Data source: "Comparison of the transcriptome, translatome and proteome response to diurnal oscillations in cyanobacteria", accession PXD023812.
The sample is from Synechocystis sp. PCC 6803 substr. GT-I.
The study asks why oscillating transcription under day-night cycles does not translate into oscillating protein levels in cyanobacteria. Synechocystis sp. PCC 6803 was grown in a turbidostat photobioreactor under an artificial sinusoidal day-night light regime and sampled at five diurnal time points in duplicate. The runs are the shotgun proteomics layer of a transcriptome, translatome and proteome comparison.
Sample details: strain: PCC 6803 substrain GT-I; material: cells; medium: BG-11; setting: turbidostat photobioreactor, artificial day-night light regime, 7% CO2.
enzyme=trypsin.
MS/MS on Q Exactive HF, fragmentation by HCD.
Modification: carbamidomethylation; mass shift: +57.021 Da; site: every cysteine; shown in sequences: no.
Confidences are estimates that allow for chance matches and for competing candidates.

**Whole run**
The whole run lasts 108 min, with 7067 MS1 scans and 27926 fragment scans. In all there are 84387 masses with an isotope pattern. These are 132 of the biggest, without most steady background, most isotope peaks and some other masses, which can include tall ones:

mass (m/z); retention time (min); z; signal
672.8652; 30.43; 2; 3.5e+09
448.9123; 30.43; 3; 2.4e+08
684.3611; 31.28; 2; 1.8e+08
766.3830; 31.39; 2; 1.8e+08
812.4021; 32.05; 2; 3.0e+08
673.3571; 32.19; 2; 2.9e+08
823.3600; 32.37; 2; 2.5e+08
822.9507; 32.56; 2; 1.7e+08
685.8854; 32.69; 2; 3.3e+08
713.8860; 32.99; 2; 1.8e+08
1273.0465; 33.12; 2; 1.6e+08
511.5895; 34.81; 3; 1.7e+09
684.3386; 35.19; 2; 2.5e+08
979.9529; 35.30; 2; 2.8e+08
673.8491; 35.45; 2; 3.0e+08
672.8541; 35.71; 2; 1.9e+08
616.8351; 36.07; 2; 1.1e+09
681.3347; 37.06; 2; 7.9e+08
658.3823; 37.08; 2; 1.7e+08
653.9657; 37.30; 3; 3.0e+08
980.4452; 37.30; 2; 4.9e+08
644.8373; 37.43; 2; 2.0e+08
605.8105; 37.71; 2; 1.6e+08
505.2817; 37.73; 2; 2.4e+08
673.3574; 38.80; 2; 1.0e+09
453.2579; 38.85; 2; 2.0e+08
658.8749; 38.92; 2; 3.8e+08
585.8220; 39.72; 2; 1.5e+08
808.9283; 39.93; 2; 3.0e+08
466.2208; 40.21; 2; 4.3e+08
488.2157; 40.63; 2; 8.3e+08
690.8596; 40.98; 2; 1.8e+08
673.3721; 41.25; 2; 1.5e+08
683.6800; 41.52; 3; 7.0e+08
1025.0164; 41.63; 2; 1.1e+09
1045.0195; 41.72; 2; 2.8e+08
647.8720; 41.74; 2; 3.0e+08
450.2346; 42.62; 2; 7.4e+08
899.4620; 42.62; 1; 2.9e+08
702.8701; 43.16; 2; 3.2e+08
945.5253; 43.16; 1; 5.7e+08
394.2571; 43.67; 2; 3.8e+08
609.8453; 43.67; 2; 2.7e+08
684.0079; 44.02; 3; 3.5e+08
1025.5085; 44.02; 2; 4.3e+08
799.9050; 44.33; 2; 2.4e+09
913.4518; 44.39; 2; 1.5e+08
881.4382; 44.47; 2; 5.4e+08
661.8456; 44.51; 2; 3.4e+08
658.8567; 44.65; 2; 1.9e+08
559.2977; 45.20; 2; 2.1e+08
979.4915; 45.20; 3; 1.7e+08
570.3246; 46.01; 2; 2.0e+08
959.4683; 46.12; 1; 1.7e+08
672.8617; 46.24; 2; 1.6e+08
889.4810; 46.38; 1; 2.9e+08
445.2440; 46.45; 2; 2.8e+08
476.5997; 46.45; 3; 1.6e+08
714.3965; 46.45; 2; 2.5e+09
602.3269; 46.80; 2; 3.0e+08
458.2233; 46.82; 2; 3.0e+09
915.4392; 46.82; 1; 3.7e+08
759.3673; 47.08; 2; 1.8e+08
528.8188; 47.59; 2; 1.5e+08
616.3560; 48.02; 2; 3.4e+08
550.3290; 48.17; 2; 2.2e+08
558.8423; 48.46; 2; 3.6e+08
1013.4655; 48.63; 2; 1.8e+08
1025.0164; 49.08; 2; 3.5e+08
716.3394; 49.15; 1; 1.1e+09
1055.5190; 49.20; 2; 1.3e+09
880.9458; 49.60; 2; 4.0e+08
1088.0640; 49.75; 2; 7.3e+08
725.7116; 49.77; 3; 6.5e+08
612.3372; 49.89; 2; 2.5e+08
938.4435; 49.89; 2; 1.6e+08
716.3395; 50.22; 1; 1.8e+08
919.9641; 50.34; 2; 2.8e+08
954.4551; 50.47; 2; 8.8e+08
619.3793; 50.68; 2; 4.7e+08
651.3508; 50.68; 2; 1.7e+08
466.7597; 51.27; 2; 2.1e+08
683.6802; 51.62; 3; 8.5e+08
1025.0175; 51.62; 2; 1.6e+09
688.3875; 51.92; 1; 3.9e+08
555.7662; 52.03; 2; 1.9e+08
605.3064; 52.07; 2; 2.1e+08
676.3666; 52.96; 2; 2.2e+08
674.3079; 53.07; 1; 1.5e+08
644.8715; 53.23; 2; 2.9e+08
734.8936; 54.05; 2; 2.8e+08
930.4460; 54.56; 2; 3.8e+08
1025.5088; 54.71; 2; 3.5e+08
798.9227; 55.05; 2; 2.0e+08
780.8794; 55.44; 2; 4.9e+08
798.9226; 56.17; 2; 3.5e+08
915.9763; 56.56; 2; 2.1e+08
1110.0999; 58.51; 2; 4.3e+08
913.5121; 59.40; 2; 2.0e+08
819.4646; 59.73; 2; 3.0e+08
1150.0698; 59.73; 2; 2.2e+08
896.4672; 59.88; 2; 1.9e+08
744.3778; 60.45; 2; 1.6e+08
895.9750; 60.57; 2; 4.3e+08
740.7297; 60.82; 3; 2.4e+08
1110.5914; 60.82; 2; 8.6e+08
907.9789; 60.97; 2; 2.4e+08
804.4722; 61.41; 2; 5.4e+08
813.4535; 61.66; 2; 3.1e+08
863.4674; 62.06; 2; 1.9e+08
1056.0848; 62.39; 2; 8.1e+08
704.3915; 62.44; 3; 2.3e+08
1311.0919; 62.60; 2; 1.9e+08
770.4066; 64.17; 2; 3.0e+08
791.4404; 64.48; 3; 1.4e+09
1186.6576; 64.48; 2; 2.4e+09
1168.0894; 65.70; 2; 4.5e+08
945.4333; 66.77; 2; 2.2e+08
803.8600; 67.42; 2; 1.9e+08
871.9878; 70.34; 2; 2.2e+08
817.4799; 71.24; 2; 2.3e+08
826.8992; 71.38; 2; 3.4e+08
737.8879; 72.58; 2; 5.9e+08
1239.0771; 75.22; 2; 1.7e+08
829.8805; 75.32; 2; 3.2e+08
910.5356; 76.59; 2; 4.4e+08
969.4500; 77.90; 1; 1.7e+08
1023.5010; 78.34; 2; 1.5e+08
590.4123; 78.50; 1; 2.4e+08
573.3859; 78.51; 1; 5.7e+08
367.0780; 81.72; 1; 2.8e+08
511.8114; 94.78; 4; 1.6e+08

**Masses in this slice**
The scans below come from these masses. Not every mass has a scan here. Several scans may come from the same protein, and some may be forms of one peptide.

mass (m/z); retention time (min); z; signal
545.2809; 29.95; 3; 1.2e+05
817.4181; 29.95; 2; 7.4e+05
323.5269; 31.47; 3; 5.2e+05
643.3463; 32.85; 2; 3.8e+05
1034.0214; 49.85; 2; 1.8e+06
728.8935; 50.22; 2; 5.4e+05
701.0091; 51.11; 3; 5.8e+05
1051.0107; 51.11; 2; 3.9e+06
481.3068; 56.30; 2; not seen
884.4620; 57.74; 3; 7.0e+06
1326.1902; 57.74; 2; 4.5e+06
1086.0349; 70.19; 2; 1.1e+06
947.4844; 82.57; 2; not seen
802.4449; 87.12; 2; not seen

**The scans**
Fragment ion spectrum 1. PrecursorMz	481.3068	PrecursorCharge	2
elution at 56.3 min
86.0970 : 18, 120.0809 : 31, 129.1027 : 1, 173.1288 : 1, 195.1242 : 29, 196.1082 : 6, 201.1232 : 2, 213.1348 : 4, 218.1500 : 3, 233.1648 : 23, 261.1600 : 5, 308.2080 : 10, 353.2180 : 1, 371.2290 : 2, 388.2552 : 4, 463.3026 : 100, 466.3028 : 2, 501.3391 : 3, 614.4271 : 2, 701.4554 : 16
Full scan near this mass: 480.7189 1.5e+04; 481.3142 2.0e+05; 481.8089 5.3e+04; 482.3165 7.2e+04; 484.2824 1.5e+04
Best match: FLSLLGLAK
Confidence in the match: almost certain
From: sn-1 stearoyl-lipid 9-desaturase (desC, Q55406)
Fragment ions: 218.1500 [y2] | 388.2552 [y4] | 501.3391 [y5] | 614.4271 [y6] | 701.4554 [y7] | 261.1600 [b2] | 129.1027 [y1-H2O] | 201.1232 [y2-NH3] | 371.2290 [y4-NH3] | 233.1648 [a2] | 86.0970 [L/I immonium] | 120.0809 [F immonium]

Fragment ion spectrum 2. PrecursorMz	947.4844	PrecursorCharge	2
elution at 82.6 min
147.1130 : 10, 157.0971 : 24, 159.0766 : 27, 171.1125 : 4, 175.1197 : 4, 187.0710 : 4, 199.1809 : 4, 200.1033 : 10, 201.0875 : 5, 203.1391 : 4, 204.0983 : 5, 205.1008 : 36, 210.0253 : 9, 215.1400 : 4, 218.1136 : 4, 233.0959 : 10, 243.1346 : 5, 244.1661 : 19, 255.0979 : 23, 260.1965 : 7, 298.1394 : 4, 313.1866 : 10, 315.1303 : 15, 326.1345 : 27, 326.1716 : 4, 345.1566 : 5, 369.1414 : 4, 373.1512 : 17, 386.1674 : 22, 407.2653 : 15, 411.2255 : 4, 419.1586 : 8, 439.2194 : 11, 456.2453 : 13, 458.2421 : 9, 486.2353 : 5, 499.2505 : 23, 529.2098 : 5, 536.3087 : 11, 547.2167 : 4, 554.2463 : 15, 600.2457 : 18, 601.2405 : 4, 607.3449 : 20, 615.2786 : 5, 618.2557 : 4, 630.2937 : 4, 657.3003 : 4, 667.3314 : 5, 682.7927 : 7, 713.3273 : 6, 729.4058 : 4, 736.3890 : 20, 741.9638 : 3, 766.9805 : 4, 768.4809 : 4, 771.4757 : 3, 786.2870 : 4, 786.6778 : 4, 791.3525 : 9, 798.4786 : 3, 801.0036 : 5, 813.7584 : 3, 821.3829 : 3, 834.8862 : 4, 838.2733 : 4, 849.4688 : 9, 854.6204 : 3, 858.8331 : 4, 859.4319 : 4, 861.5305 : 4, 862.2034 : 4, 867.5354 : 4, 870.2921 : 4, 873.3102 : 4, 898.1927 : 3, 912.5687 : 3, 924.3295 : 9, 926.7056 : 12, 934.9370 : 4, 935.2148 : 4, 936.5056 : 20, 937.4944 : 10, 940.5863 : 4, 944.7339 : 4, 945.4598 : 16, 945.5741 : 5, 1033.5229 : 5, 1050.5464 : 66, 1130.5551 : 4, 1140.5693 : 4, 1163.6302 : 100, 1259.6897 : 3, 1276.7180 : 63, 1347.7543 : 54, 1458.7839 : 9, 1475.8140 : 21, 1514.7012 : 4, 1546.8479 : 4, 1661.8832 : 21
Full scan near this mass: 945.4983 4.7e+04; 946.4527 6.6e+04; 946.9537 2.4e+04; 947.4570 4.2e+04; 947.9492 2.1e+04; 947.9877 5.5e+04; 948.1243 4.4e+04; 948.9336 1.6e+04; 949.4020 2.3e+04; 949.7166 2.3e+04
Best match: TMN(+0.98)AQAIINSIEAEFLK
Confidence in the match: almost certain
From: Large ribosomal subunit protein bL19 (rplS, P36239)
Fragment ions: 147.1130 [y1] | 260.1965 [y2] | 407.2653 [y3] | 536.3087 [y4] | 607.3449 [y5] | 736.3890 [y6] | 849.4688 [y7] | 936.5056 [y8] | 1050.5464 [y9] | 1163.6302 [y10] | 1276.7180 [y11] | 1347.7543 [y12] | 1475.8140 [y13] | 1546.8479 [y14] | 1661.8832 [y15] | 233.0959 [b2] | 419.1586 [b4] | 547.2167 [b5] | 618.2557 [b6] | 1033.5229 [y9-NH3] | 1259.6897 [y11-NH3] | 1458.7839 [y13-NH3] | 729.4058 [y13-H2O(2+)] | 529.2098 [b5-H2O] | 600.2457 [b6-H2O] | 713.3273 [b7-H2O] | 1140.5693 [b11-H2O] | 205.1008 [a2] | 159.0766 [int N(+0.98)A-CO] | 187.0710 [int N(+0.98)A] | 200.1033 [int AQ] | 201.0875 [int EA] | 215.1400 [int IE-CO] | 243.1346 [int IE] | 313.1866 [int QAI] | 315.1303 [int N(+0.98)AQ] | 386.1674 [int N(+0.98)AQA]

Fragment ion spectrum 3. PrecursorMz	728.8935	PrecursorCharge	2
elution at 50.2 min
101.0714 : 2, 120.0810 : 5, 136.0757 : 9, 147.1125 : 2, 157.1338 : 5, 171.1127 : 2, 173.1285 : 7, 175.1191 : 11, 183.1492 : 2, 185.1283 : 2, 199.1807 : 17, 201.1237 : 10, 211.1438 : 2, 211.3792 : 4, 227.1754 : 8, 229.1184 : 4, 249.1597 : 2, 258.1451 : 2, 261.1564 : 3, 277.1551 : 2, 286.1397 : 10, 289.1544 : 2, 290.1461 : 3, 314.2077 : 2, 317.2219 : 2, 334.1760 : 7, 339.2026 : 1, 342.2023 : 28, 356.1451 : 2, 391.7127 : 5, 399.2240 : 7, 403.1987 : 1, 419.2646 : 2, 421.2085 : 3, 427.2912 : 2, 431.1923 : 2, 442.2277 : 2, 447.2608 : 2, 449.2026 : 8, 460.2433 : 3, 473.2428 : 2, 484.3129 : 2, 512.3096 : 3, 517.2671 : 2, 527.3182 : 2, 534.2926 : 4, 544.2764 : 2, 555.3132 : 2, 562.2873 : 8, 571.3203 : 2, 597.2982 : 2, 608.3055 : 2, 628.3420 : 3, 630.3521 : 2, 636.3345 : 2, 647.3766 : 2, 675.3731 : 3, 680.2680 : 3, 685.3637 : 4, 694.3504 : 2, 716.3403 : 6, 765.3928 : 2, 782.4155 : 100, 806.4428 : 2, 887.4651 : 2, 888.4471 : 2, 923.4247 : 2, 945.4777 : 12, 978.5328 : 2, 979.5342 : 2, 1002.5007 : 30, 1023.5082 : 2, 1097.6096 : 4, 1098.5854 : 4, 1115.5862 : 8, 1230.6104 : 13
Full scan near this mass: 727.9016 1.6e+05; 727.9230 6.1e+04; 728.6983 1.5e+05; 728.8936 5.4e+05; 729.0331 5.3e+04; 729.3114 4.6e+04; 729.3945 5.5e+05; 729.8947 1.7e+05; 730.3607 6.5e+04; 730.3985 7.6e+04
Best match: LLDLGYPGGPAIDR
Confidence in the match: almost certain
From: tRNA N6-adenosine threonylcarbamoyltransferase (tsaD, P74034)
Fragment ions: 175.1191 [y1] | 290.1461 [y2] | 571.3203 [y5] | 628.3420 [y6] | 685.3637 [y7] | 782.4155 [y8] | 391.7127 [y8(2+)] | 945.4777 [y9] | 473.2428 [y9(2+)] | 1002.5007 [y10] | 1115.5862 [y11] | 1230.6104 [y12] | 227.1754 [b2] | 342.2023 [b3] | 512.3096 [b5] | 675.3731 [b6] | 334.1760 [y7-H2O(2+)] | 765.3928 [y8-NH3] | 199.1807 [a2] | 314.2077 [a3] | 484.3129 [a5] | 647.3766 [a6] | 157.1338 [int AI-CO] | 171.1127 [int LG] | 185.1283 [int AI] | 201.1237 [int LD-CO] | 229.1184 [int LD] | 286.1397 [int DLG] | 339.2026 [int GPAI] | 399.2240 [int LDLG] | 449.2026 [int DLGY] | 136.0757 [Y immonium]

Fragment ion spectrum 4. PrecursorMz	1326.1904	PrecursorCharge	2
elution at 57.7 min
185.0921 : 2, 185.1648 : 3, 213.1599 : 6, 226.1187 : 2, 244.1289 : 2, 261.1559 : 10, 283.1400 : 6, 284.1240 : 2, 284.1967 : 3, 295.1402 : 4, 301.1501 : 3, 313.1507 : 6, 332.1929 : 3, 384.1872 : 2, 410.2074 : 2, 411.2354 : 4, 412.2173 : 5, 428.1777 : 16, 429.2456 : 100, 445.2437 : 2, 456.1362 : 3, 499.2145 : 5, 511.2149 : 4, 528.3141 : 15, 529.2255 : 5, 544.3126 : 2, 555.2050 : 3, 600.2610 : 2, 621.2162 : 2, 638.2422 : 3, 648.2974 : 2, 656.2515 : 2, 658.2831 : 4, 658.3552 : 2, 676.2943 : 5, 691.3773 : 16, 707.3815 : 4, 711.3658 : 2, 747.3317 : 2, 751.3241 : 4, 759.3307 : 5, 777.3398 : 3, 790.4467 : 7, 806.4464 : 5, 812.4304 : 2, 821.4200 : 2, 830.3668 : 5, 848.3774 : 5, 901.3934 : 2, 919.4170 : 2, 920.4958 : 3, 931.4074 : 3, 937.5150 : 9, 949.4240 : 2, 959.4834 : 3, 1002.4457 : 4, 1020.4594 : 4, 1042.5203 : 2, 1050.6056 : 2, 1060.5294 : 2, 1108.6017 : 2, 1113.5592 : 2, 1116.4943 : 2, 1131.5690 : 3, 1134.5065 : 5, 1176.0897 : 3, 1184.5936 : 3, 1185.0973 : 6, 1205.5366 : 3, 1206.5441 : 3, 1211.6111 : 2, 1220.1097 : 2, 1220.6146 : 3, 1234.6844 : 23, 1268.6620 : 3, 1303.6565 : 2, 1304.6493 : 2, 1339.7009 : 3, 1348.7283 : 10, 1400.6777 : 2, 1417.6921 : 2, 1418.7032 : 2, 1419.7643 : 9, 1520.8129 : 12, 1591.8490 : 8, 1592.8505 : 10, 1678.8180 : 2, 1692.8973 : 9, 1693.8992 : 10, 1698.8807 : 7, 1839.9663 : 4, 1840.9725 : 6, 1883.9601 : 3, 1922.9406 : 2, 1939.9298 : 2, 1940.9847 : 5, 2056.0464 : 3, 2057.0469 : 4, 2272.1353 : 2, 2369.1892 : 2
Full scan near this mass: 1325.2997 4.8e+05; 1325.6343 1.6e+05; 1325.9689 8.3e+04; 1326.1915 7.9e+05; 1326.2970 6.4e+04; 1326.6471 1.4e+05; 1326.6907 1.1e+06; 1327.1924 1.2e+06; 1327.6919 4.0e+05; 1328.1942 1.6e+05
Best match: IVAPSQDTFTATANPSLFVYVPANK
Confidence in the match: almost certain
From: Sll1891 protein (sll1891, P74109)
Fragment ions: 261.1559 [y2] | 332.1929 [y3] | 429.2456 [y4] | 528.3141 [y5] | 691.3773 [y6] | 790.4467 [y7] | 937.5150 [y8] | 1050.6056 [y9] | 1234.6844 [y11] | 1348.7283 [y12] | 1419.7643 [y13] | 1520.8129 [y14] | 1591.8490 [y15] | 1692.8973 [y16] | 1839.9663 [y17] | 2056.0464 [y19] | 1184.5936 [y22(2+)] | 1220.1097 [y23(2+)] | 213.1599 [b2] | 284.1967 [b3] | 711.3658 [b7] | 959.4834 [b9] | 1060.5294 [b10] | 1131.5690 [b11] | 1303.6565 [b13] | 1417.6921 [b14] | 244.1289 [y2-NH3] | 411.2354 [y4-H2O] | 412.2173 [y4-NH3] | 1176.0897 [y22-NH3(2+)] | 1211.6111 [y23-NH3(2+)] | 1042.5203 [b10-H2O] | 1113.5592 [b11-H2O] | 1400.6777 [b14-NH3] | 185.1648 [a2] | 185.0921 [int PS] | 283.1400 [int ANP] | 295.1402 [int PSQ-H2O] | 313.1507 [int PSQ] | 384.1872 [int APSQ] | 410.2074 [int FVY] | 428.1777 [int PSQD] | 445.2437 [int PSLF] | 529.2255 [int PSQDT] | 544.3126 [int PSLFV] | 676.2943 [int PSQDTF] | 707.3815 [int PSLFVY] | 1185.0973 [y22(2+)+i] | 1220.6146 [y23(2+)+i] | 1304.6493 [b13+i] | 1418.7032 [b14+i] | 1592.8505 [y15+i] | 1693.8992 [y16+i] | 1840.9725 [y17+i] | 2057.0469 [y19+i]

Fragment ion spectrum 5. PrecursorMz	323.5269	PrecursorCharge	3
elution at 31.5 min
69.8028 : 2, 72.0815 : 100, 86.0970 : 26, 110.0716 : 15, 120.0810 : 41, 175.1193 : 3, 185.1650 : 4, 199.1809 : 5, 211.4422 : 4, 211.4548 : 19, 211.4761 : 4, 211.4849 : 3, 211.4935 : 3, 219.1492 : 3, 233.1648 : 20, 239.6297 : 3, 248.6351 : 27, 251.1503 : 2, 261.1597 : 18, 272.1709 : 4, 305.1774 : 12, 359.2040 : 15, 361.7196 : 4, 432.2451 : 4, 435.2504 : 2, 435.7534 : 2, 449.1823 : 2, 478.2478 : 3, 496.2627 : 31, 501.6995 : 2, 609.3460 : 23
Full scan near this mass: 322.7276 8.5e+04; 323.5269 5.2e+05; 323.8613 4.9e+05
Best match: VFLLHSPR
Confidence in the match: almost certain
From: Large ribosomal subunit protein bL19 (rplS, P36239)
Fragment ions: 175.1193 [y1] | 272.1709 [y2] | 359.2040 [y3] | 496.2627 [y4] | 248.6351 [y4(2+)] | 609.3460 [y5] | 305.1774 [y5(2+)] | 361.7196 [y6(2+)] | 435.2504 [y7(2+)] | 478.2478 [y4-H2O] | 239.6297 [y4-H2O(2+)] | 219.1492 [a2] | 233.1648 [int FL-CO] | 251.1503 [int LH] | 261.1597 [int FL] | 72.0815 [V immonium] | 86.0970 [L/I immonium] | 110.0716 [H immonium] | 120.0810 [F immonium] | 435.7534 [y7(2+)+i]

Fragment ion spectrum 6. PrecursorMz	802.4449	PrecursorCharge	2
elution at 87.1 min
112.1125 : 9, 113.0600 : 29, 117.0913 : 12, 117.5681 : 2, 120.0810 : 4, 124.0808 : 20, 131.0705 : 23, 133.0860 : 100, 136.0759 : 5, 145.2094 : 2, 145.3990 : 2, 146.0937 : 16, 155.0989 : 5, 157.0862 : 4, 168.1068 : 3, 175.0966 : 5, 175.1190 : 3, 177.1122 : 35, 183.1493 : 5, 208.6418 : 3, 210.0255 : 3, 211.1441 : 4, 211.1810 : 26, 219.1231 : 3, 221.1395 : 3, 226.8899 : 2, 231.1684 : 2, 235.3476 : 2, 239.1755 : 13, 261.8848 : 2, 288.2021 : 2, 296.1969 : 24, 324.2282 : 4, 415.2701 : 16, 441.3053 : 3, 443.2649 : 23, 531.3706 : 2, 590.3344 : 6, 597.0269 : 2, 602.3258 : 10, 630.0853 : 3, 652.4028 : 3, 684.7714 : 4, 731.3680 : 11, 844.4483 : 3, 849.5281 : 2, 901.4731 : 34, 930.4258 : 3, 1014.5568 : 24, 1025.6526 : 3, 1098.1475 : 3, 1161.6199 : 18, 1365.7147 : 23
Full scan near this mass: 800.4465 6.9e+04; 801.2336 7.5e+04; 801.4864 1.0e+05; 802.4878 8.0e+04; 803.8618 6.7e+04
Best match: (+26.02)-VLGFFLGIEGQELR
Confidence in the match: highly likely
From: Slr1612 protein (slr1612, P72890)
Fragment ions: 175.1190 [y1] | 288.2021 [y2] | 602.3258 [y5] | 731.3680 [y6] | 844.4483 [y7] | 901.4731 [y8] | 1014.5568 [y9] | 1161.6199 [y10] | 1365.7147 [y12] | 239.1755 [b2] | 296.1969 [b3] | 443.2649 [b4] | 590.3344 [b5] | 211.1810 [a2] | 415.2701 [a4] | 120.0810 [F immonium]

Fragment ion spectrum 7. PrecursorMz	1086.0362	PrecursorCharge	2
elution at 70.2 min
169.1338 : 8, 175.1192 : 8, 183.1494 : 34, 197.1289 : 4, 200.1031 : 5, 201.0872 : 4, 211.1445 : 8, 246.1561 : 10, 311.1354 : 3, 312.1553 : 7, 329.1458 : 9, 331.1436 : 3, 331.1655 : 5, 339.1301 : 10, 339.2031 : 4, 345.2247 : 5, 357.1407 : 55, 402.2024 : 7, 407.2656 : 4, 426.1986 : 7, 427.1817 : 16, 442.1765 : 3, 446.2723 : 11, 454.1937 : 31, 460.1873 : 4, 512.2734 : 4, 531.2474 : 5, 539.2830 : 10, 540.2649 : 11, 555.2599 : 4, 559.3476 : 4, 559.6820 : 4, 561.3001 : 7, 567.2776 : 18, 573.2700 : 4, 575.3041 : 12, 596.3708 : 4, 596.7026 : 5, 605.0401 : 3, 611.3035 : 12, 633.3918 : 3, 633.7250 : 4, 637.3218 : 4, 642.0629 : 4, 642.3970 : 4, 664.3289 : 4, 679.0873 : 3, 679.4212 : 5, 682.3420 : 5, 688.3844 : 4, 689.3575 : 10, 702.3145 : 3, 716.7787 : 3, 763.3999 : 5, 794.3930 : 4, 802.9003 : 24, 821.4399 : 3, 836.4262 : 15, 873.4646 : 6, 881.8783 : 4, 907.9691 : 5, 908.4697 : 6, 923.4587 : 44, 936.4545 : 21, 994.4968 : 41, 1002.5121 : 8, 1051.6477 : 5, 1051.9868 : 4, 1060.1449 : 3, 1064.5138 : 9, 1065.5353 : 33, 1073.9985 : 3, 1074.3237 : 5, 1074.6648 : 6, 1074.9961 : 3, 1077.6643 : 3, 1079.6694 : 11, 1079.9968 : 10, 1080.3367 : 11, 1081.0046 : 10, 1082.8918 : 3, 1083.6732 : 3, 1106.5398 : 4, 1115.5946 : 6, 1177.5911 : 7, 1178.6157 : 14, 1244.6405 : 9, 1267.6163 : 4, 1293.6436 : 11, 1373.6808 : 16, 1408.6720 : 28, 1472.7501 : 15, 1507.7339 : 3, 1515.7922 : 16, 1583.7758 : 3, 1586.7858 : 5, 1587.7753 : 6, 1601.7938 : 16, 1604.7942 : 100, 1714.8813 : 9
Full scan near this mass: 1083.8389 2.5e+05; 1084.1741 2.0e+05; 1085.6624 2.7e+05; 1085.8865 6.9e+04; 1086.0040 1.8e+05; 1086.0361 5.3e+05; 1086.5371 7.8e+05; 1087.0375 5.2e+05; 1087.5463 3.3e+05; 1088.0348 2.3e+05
Best match: (-17.03)-QSSAPLPVDDLAASFQDTVAR
Confidence in the match: almost certain
From: tRNA N6-adenosine threonylcarbamoyltransferase (tsaD, P74034)
Fragment ions: 175.1192 [y1] | 246.1561 [y2] | 345.2247 [y3] | 446.2723 [y4] | 561.3001 [y5] | 689.3575 [y6] | 836.4262 [y7] | 923.4587 [y8] | 994.4968 [y9] | 1065.5353 [y10] | 1178.6157 [y11] | 1293.6436 [y12] | 1408.6720 [y13] | 1507.7339 [y14] | 1604.7942 [y15] | 802.9003 [y15(2+)] | 907.9691 [y17(2+)] | 357.1407 [b4] | 454.1937 [b5] | 567.2776 [b6] | 664.3289 [b7] | 763.3999 [b8] | 1106.5398 [b11] | 1586.7858 [y15-H2O] | 1587.7753 [y15-NH3] | 794.3930 [y15-NH3(2+)] | 339.1301 [b4-H2O] | 329.1458 [a4] | 426.1986 [a5] | 539.2830 [a6] | 169.1338 [int PV-CO] | 183.1494 [int PL-CO] | 197.1289 [int PV] | 211.1445 [int PL] | 312.1553 [int PVD] | 407.2656 [int PLPV] | 427.1817 [int PVDD] | 540.2649 [int PVDDL] | 611.3035 [int PVDDLA] | 637.3218 [int PLPVDD] | 908.4697 [y17(2+)+i]

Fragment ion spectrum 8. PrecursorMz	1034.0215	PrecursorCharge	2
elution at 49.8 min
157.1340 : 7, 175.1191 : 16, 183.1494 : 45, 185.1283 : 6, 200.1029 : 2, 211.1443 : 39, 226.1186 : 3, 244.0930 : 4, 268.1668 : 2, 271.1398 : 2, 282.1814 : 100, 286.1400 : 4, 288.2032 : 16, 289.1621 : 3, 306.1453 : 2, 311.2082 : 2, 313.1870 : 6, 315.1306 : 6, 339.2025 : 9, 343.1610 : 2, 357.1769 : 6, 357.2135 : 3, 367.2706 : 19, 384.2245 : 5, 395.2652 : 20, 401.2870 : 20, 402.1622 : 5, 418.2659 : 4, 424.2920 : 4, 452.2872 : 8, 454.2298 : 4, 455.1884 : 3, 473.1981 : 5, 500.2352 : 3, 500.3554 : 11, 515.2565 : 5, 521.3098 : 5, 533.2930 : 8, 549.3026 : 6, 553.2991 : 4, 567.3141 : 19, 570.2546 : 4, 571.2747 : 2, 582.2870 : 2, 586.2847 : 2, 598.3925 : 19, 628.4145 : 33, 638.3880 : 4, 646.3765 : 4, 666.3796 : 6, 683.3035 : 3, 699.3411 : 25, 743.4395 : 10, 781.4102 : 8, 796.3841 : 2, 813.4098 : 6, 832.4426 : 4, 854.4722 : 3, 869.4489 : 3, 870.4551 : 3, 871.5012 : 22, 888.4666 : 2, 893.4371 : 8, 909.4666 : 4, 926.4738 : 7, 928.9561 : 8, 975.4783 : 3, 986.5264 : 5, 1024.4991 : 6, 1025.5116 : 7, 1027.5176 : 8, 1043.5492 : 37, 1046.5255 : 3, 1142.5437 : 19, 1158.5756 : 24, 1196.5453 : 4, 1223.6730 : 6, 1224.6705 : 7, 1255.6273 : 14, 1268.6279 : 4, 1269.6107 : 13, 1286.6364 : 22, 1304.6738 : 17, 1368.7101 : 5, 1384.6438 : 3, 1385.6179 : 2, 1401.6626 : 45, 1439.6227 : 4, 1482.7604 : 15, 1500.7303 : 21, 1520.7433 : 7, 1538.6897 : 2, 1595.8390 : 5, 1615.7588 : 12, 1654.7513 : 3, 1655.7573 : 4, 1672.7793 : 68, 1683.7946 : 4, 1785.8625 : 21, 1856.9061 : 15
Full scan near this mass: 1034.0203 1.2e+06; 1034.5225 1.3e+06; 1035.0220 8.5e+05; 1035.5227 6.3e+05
Best match: PIAIGDVDQDGDQDGAVILR
Confidence in the match: highly likely
Fragment ions: 175.1191 [y1] | 288.2032 [y2] | 401.2870 [y3] | 500.3554 [y4] | 628.4145 [y6] | 743.4395 [y7] | 871.5012 [y8] | 986.5264 [y9] | 1043.5492 [y10] | 1158.5756 [y11] | 1286.6364 [y12] | 1401.6626 [y13] | 1500.7303 [y14] | 1615.7588 [y15] | 1672.7793 [y16] | 1785.8625 [y17] | 893.4371 [y17(2+)] | 1856.9061 [y18] | 928.9561 [y18(2+)] | 211.1443 [b2] | 282.1814 [b3] | 395.2652 [b4] | 452.2872 [b5] | 567.3141 [b6] | 666.3796 [b7] | 781.4102 [b8] | 909.4666 [b9] | 1024.4991 [b10] | 1196.5453 [b12] | 1439.6227 [b14] | 854.4722 [y8-NH3] | 571.2747 [y11-NH3(2+)] | 1268.6279 [y12-H2O] | 1269.6107 [y12-NH3] | 1384.6438 [y13-NH3] | 1655.7573 [y16-NH3] | 549.3026 [b6-H2O] | 183.1494 [a2] | 367.2706 [a4] | 424.2920 [a5] | 638.3880 [a7] | 1025.5116 [prec-NH3(2+)] | 157.1340 [int IA-CO] | 185.1283 [int IA] | 244.0930 [int DQ] | 286.1400 [int IGD] | 343.1610 [int VDQ] | 357.1769 [int AIGD]

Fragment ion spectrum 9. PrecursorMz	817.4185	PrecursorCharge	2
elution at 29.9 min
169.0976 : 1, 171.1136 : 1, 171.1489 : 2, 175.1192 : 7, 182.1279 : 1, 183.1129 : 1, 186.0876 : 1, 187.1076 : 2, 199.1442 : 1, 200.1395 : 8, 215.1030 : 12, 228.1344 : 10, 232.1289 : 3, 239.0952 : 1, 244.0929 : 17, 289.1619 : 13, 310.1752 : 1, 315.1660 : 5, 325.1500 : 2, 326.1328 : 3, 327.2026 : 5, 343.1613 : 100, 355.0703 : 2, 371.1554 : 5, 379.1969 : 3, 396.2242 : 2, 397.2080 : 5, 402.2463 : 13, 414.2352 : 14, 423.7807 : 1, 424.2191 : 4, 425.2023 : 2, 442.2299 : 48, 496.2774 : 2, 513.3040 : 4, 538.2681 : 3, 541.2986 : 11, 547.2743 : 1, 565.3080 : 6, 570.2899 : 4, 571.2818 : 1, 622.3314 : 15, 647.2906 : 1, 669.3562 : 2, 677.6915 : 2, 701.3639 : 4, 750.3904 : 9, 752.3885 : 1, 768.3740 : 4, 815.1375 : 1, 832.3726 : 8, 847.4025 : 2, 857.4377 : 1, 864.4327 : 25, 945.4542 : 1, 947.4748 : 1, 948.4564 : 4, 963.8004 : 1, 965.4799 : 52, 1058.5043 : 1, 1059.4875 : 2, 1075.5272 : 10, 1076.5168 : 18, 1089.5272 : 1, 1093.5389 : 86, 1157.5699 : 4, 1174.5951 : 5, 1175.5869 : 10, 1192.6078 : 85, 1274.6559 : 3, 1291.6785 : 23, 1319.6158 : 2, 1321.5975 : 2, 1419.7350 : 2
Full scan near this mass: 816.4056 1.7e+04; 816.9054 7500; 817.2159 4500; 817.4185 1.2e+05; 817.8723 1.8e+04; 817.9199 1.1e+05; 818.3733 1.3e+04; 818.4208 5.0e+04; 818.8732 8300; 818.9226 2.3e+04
Best match: VDQVVQTNQGYINR
Confidence in the match: almost certain
From: Ycf22 protein (ycf22, P73029)
Fragment ions: 175.1192 [y1] | 289.1619 [y2] | 402.2463 [y3] | 565.3080 [y4] | 622.3314 [y5] | 750.3904 [y6] | 864.4327 [y7] | 965.4799 [y8] | 1093.5389 [y9] | 547.2743 [y9(2+)] | 1192.6078 [y10] | 1291.6785 [y11] | 1419.7350 [y12] | 215.1030 [b2] | 343.1613 [b3] | 442.2299 [b4] | 541.2986 [b5] | 669.3562 [b6] | 847.4025 [y7-NH3] | 947.4748 [y8-H2O] | 948.4564 [y8-NH3] | 1075.5272 [y9-H2O] | 1076.5168 [y9-NH3] | 538.2681 [y9-H2O(2+)] | 1174.5951 [y10-H2O] | 1175.5869 [y10-NH3] | 1274.6559 [y11-NH3] | 701.3639 [y12-H2O(2+)] | 325.1500 [b3-H2O] | 326.1328 [b3-NH3] | 424.2191 [b4-H2O] | 425.2023 [b4-NH3] | 752.3885 [b7-H2O] | 187.1076 [a2] | 315.1660 [a3] | 414.2352 [a4] | 513.3040 [a5] | 171.1489 [int VV-CO] | 186.0876 [int QG] | 199.1442 [int VV] | 200.1395 [int QV-CO] | 228.1344 [int QV] | 244.0929 [int DQ] | 327.2026 [int QVV]

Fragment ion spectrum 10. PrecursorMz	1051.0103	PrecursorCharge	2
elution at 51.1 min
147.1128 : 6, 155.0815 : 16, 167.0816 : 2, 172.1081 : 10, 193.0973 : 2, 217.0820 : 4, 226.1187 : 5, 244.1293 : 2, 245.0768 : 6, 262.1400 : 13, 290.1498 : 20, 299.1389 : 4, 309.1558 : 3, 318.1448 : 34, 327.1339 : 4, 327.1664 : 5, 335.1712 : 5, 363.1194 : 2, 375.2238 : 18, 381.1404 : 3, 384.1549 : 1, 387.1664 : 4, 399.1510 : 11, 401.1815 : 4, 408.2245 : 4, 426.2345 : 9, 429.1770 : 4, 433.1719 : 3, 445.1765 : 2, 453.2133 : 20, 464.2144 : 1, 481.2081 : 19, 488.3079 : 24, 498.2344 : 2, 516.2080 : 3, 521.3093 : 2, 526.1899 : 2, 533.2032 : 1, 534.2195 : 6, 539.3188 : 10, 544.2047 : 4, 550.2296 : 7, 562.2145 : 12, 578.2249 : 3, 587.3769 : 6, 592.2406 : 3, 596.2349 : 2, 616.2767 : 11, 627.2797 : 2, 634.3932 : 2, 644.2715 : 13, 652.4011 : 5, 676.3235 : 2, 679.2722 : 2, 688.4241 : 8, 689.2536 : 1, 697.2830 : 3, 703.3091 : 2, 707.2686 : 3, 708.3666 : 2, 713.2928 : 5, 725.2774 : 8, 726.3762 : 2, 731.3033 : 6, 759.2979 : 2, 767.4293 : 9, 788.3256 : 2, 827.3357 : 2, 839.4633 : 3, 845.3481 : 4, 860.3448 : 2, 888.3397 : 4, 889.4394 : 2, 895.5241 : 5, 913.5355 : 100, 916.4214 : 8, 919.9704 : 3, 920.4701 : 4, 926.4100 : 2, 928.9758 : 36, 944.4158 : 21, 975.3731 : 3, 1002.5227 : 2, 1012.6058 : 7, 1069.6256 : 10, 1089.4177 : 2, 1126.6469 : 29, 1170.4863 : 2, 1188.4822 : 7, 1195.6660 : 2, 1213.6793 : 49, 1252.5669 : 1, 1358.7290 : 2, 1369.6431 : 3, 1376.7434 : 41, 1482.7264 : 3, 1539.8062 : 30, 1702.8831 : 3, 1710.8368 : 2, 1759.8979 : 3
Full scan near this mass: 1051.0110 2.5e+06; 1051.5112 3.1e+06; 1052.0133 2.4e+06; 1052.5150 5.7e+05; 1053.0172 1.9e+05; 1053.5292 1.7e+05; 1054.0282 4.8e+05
Best match: DEPGYYYSGGVPQTVILDK
Confidence in the match: almost certain
From: Thylakoid membrane protein slr1796 (slr1796, P72804)
Fragment ions: 147.1128 [y1] | 262.1400 [y2] | 375.2238 [y3] | 488.3079 [y4] | 587.3769 [y5] | 688.4241 [y6] | 913.5355 [y8] | 1012.6058 [y9] | 1069.6256 [y10] | 1126.6469 [y11] | 1213.6793 [y12] | 1376.7434 [y13] | 1539.8062 [y14] | 1702.8831 [y15] | 1759.8979 [y16] | 928.9758 [y17(2+)] | 245.0768 [b2] | 399.1510 [b4] | 562.2145 [b5] | 725.2774 [b6] | 888.3397 [b7] | 975.3731 [b8] | 1089.4177 [b10] | 1188.4822 [b11] | 244.1293 [y2-H2O] | 895.5241 [y8-H2O] | 1195.6660 [y12-H2O] | 1358.7290 [y13-H2O] | 919.9704 [y17-H2O(2+)] | 920.4701 [y17-NH3(2+)] | 381.1404 [b4-H2O] | 544.2047 [b5-H2O] | 707.2686 [b6-H2O] | 217.0820 [a2] | 534.2195 [a5] | 697.2830 [a6] | 860.3448 [a7] | 155.0815 [int PG] | 226.1187 [int PQ] | 299.1389 [int YY-CO] | 309.1558 [int PQT-H2O] | 318.1448 [int PGY] | 327.1339 [int YY] | 327.1664 [int PQT] | 384.1549 [int GYY] | 426.2345 [int VPQT] | 481.2081 [int PGYY] | 539.3188 [int PQTVI] | 644.2715 [int PGYYY] | 652.4011 [int PQTVIL] | 731.3033 [int PGYYYS]

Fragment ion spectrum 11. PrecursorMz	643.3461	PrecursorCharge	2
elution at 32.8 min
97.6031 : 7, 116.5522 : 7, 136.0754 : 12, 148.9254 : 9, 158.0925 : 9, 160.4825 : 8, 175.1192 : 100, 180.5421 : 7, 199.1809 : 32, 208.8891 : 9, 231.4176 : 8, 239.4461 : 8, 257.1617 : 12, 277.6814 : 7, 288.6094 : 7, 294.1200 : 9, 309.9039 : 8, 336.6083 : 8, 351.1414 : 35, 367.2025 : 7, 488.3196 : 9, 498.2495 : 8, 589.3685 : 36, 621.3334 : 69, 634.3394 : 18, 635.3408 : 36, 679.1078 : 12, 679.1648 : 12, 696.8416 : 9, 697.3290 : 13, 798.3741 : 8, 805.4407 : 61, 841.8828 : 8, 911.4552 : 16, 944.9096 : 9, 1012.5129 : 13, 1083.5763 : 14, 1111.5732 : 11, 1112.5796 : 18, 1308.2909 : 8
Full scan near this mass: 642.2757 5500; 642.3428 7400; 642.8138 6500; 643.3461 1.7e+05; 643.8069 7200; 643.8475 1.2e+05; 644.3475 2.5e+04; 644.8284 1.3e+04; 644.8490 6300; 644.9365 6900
Best match: RN(-17.03)GGISETITVR
Confidence in the match: more likely than not
From: Large ribosomal subunit protein bL19 (rplS, P36239), if the peptide is right
Fragment ions: 175.1192 [y1] | 488.3196 [y4] | 589.3685 [y5] | 805.4407 [y7] | 697.3290 [b7] | 798.3741 [b8] | 911.4552 [b9] | 1012.5129 [b10] | 1111.5732 [b11] | 158.0925 [y1-NH3] | 257.1617 [y2-NH3] | 294.1200 [b3-NH3] | 351.1414 [b4-NH3] | 498.2495 [b10-NH3(2+)] | 1083.5763 [a11] | 634.3394 [prec-H2O(2+)]

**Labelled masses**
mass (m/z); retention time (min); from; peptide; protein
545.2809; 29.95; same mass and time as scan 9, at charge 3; VDQVVQTNQGYINR; ycf22
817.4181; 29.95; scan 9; VDQVVQTNQGYINR; ycf22
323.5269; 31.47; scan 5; VFLLHSPR; rplS
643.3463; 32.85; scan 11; RN(-17.03)GGISETITVR (uncertain); rplS, if the peptide is right
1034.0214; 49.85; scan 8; PIAIGDVDQDGDQDGAVILR; -
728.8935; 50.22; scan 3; LLDLGYPGGPAIDR; tsaD
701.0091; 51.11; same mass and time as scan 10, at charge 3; DEPGYYYSGGVPQTVILDK; slr1796
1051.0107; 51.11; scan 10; DEPGYYYSGGVPQTVILDK; slr1796
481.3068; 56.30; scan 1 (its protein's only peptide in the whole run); FLSLLGLAK; desC (rests on one peptide)
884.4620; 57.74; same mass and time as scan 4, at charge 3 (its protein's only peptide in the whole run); IVAPSQDTFTATANPSLFVYVPANK; Sll1891 protein (P74109) (rests on one peptide)
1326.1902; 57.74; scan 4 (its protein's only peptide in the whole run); IVAPSQDTFTATANPSLFVYVPANK; Sll1891 protein (P74109) (rests on one peptide)
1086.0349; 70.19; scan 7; (-17.03)-QSSAPLPVDDLAASFQDTVAR; tsaD
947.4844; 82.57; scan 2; TMN(+0.98)AQAIINSIEAEFLK; rplS
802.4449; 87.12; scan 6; (+26.02)-VLGFFLGIEGQELR; Slr1612 protein (P72890)

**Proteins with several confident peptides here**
- Scans 2 and 5: 2 peptides of Large ribosomal subunit protein bL19 (rplS, P36239). These scans cover residues 2-18 and 77-84 of its 122 residues. Scan 11 may belong here too.
- Scans 3 and 7: 2 peptides of tRNA N6-adenosine threonylcarbamoyltransferase (tsaD, P74034). These scans cover residues 172-185 and 232-252 of its 348 residues.